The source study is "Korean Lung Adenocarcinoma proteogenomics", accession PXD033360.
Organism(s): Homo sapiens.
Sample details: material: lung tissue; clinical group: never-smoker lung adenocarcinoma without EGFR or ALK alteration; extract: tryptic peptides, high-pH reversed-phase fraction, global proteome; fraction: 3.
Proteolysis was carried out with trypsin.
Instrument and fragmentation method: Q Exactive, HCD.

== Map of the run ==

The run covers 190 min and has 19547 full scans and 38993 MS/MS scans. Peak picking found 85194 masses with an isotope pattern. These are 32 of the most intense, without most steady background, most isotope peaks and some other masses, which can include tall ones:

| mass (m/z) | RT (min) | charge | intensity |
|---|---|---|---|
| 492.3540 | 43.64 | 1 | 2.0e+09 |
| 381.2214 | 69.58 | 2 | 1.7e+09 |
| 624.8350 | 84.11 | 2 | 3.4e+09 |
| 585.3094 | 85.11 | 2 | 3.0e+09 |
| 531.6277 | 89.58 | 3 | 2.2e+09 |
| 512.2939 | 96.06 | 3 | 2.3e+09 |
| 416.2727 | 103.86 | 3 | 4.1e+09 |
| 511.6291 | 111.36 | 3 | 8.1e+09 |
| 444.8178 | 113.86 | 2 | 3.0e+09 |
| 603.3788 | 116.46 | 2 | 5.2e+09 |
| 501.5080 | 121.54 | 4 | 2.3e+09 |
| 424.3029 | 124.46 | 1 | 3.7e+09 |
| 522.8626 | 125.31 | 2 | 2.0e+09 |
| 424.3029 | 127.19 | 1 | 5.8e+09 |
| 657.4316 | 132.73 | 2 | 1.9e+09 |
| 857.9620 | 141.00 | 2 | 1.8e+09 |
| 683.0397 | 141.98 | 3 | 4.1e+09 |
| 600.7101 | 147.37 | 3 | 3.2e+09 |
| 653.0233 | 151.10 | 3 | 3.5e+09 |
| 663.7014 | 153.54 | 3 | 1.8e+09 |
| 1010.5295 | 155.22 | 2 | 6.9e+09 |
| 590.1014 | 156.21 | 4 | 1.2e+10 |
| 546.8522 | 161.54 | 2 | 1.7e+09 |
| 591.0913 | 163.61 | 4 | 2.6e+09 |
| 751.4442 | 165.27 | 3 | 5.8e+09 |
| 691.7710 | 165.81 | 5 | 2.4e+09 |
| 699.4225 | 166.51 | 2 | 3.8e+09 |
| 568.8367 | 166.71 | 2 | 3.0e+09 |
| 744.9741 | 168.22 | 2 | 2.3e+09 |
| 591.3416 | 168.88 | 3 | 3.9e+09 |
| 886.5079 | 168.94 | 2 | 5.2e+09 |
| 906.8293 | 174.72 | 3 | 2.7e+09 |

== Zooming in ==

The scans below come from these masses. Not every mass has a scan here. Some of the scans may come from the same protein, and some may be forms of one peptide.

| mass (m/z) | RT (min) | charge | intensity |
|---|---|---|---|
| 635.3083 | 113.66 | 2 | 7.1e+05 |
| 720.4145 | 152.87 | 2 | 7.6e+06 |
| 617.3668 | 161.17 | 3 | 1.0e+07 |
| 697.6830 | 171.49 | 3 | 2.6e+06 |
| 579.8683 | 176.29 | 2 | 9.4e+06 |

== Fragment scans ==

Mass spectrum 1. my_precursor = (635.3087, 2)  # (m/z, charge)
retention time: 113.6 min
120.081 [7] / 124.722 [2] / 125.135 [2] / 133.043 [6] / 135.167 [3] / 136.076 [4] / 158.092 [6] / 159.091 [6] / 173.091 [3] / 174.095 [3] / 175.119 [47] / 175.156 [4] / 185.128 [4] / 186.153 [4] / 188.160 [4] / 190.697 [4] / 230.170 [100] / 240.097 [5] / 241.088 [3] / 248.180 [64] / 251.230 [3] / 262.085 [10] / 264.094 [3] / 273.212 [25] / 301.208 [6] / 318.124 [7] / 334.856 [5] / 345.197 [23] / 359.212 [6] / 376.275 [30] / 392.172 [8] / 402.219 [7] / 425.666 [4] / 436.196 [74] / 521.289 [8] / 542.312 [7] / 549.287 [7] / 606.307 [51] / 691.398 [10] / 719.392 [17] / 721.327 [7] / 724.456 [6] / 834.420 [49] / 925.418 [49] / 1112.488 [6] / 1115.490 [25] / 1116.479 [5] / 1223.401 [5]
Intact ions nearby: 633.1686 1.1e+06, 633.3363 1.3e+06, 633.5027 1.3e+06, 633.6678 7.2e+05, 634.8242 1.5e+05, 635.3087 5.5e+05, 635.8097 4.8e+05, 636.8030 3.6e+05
ID: [+229.1629]-DGFGIDTC[+57.0215]R
Assignment confidence: 99%
Other possibilities: none found
Source protein: Calpain small subunit 1 (CAPNS1, P04632)
Peak identities: 175.119 y1 +R, 436.196 y3 +TC[+57.0215], 721.327 y6 +GID, 925.418 y8 +GF, 345.197 b1 +[+229.1629]-D, 402.219 b2 +G, 549.287 b3 +F, 606.307 b4 +G, 719.392 b5 +I, 834.420 b6 +D, 158.092 y1-NH3, 318.124 y2-NH3, 521.289 a3, 691.398 a5, 262.085 int(TC[+57.0215]), 120.081 Imm-F, 133.043 Imm-C(cam), 230.170 tag ion

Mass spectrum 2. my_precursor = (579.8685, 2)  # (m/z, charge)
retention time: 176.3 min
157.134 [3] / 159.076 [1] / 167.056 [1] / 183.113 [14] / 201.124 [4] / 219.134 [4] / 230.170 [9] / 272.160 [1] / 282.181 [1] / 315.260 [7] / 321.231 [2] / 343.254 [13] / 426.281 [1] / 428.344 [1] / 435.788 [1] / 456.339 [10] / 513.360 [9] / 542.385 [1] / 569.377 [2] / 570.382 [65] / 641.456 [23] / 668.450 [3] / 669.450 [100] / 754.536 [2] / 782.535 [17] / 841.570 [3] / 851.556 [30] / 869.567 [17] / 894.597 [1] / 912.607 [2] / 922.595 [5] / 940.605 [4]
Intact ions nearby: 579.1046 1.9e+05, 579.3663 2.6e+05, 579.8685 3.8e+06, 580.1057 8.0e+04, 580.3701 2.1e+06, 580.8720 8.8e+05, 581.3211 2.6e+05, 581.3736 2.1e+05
ID: [+229.1629]-ILGGVISAIS
Assignment confidence: 99%
Other possibilities: none found
Source protein: Calpain small subunit 1 (CAPNS1, P04632)
Peak identities: 219.134 y2 +IS, 343.254 b1 +[+229.1629]-I, 456.339 b2 +L, 513.360 b3 +G, 570.382 b4 +G, 669.450 b5 +V, 782.535 b6 +I, 869.567 b7 +S, 940.605 b8 +A, 201.124 y2-H2O, 272.160 y3-H2O, 851.556 b7-H2O, 922.595 b8-H2O, 315.260 a1, 428.344 a2, 542.385 a4, 641.456 a5, 754.536 a6, 841.570 a7, 912.607 a8, 159.076 int(SA), 230.170 tag ion

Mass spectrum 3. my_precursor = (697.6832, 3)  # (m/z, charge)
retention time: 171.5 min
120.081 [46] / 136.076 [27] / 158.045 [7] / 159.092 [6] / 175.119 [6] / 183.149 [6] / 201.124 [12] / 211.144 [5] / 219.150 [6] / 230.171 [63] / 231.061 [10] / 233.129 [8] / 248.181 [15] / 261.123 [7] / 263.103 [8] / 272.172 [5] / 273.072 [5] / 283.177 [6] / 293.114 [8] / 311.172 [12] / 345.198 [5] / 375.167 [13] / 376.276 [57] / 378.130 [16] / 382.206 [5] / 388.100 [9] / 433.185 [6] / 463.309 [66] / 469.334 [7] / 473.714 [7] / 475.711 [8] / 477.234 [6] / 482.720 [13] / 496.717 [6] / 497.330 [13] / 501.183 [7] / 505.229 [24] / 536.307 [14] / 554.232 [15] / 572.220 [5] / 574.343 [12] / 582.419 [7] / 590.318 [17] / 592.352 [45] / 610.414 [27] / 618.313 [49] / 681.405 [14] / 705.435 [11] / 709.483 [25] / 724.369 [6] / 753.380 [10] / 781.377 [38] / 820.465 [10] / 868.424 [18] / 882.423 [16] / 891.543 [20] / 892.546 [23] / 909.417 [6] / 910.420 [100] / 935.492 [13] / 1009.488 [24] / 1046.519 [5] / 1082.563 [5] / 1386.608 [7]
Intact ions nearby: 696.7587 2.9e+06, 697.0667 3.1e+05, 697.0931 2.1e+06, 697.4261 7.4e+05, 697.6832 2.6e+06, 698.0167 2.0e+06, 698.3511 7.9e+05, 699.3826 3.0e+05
ID: [+229.1629]-DC[+57.0215]LYEVFDDLESK[+229.1629]
Assignment confidence: 99%
Other possibilities: none found
Source protein: Protein FAM118B (FAM118B, Q9BPY3)
Peak identities: 376.276 y1 +K[+229.1629], 463.309 y2 +S, 592.352 y3 +E, 705.435 y4 +L, 820.465 y5 +D, 935.492 y6 +D, 1082.563 y7 +F, 345.198 b1 +[+229.1629]-D, 505.229 b2 +C[+57.0215], 618.313 b3 +L, 781.377 b4 +Y, 910.420 b5 +E, 1009.488 b6 +V, 1386.608 b9 +FDD, 574.343 y3-H2O, 477.234 a2, 590.318 a3, 753.380 a4, 882.423 a5, 231.061 int(DD), 263.103 int(FD), 293.114 int(YE), 378.130 int(FDD), 120.081 Imm-F, 136.076 Imm-Y, 230.171 tag ion

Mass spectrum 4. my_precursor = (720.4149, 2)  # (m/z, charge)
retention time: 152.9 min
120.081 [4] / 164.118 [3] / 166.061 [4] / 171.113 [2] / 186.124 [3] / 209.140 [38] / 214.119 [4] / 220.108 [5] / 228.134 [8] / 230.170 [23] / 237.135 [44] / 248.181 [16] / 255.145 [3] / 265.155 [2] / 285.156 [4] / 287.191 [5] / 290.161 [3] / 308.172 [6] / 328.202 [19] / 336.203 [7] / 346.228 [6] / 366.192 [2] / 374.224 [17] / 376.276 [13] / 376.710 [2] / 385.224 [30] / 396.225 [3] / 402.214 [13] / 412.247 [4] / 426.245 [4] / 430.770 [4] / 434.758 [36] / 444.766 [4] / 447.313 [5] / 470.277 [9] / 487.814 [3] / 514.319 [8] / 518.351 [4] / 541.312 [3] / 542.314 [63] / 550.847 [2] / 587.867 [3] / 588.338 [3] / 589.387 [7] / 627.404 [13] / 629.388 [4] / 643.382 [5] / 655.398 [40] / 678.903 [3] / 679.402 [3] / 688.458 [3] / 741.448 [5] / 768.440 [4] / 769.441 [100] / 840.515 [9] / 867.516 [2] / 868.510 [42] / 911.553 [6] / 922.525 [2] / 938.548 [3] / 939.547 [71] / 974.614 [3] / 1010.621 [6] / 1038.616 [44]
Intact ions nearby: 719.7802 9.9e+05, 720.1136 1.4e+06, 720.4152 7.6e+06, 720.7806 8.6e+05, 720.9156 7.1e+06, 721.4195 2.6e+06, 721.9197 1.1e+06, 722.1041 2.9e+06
ID: [+229.1629]-GSPAINVAVHVF
Assignment confidence: 99%
Other possibilities: none found
Source protein: Transthyretin (TTR, P02766)
Peak identities: 265.155 y2 +VF, 402.214 y3 +H, 287.191 b1 +[+229.1629]-G, 374.224 b2 +S, 542.314 b4 +PA, 655.398 b5 +I, 769.441 b6 +N, 868.510 b7 +V, 939.547 b8 +A, 1038.616 b9 +V, 588.338 b10²⁺ +H, 922.525 b8-NH3, 346.228 a2, 514.319 a4, 627.404 a5, 741.448 a6, 840.515 a7, 911.553 a8, 1010.621 a9, 171.113 int(VA), 186.124 int(NV-CO), 209.140 int(VH-CO), 214.119 int(NV), 228.134 int(IN), 237.135 int(VH), 285.156 int(NVA), 308.172 int(AVH), 336.203 int(VHV), 396.225 int(PAIN), 120.081 Imm-F, 230.170 tag ion

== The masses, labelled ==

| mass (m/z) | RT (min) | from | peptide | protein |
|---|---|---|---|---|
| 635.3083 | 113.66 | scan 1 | [+229.1629]-DGFGIDTC[+57.0215]R | CAPNS1 |
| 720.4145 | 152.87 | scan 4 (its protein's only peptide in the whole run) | [+229.1629]-GSPAINVAVHVF | TTR (rests on one peptide) |
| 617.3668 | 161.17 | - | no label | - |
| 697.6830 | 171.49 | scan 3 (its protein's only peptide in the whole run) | [+229.1629]-DC[+57.0215]LYEVFDDLESK[+229.1629] | FAM118B (rests on one peptide) |
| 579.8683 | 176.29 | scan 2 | [+229.1629]-ILGGVISAIS | CAPNS1 |

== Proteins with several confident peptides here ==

- Scans 1 and 2: 2 peptides of Calpain small subunit 1 (CAPNS1, P04632). These scans cover residues 61-70 and 137-145 of its 268 residues.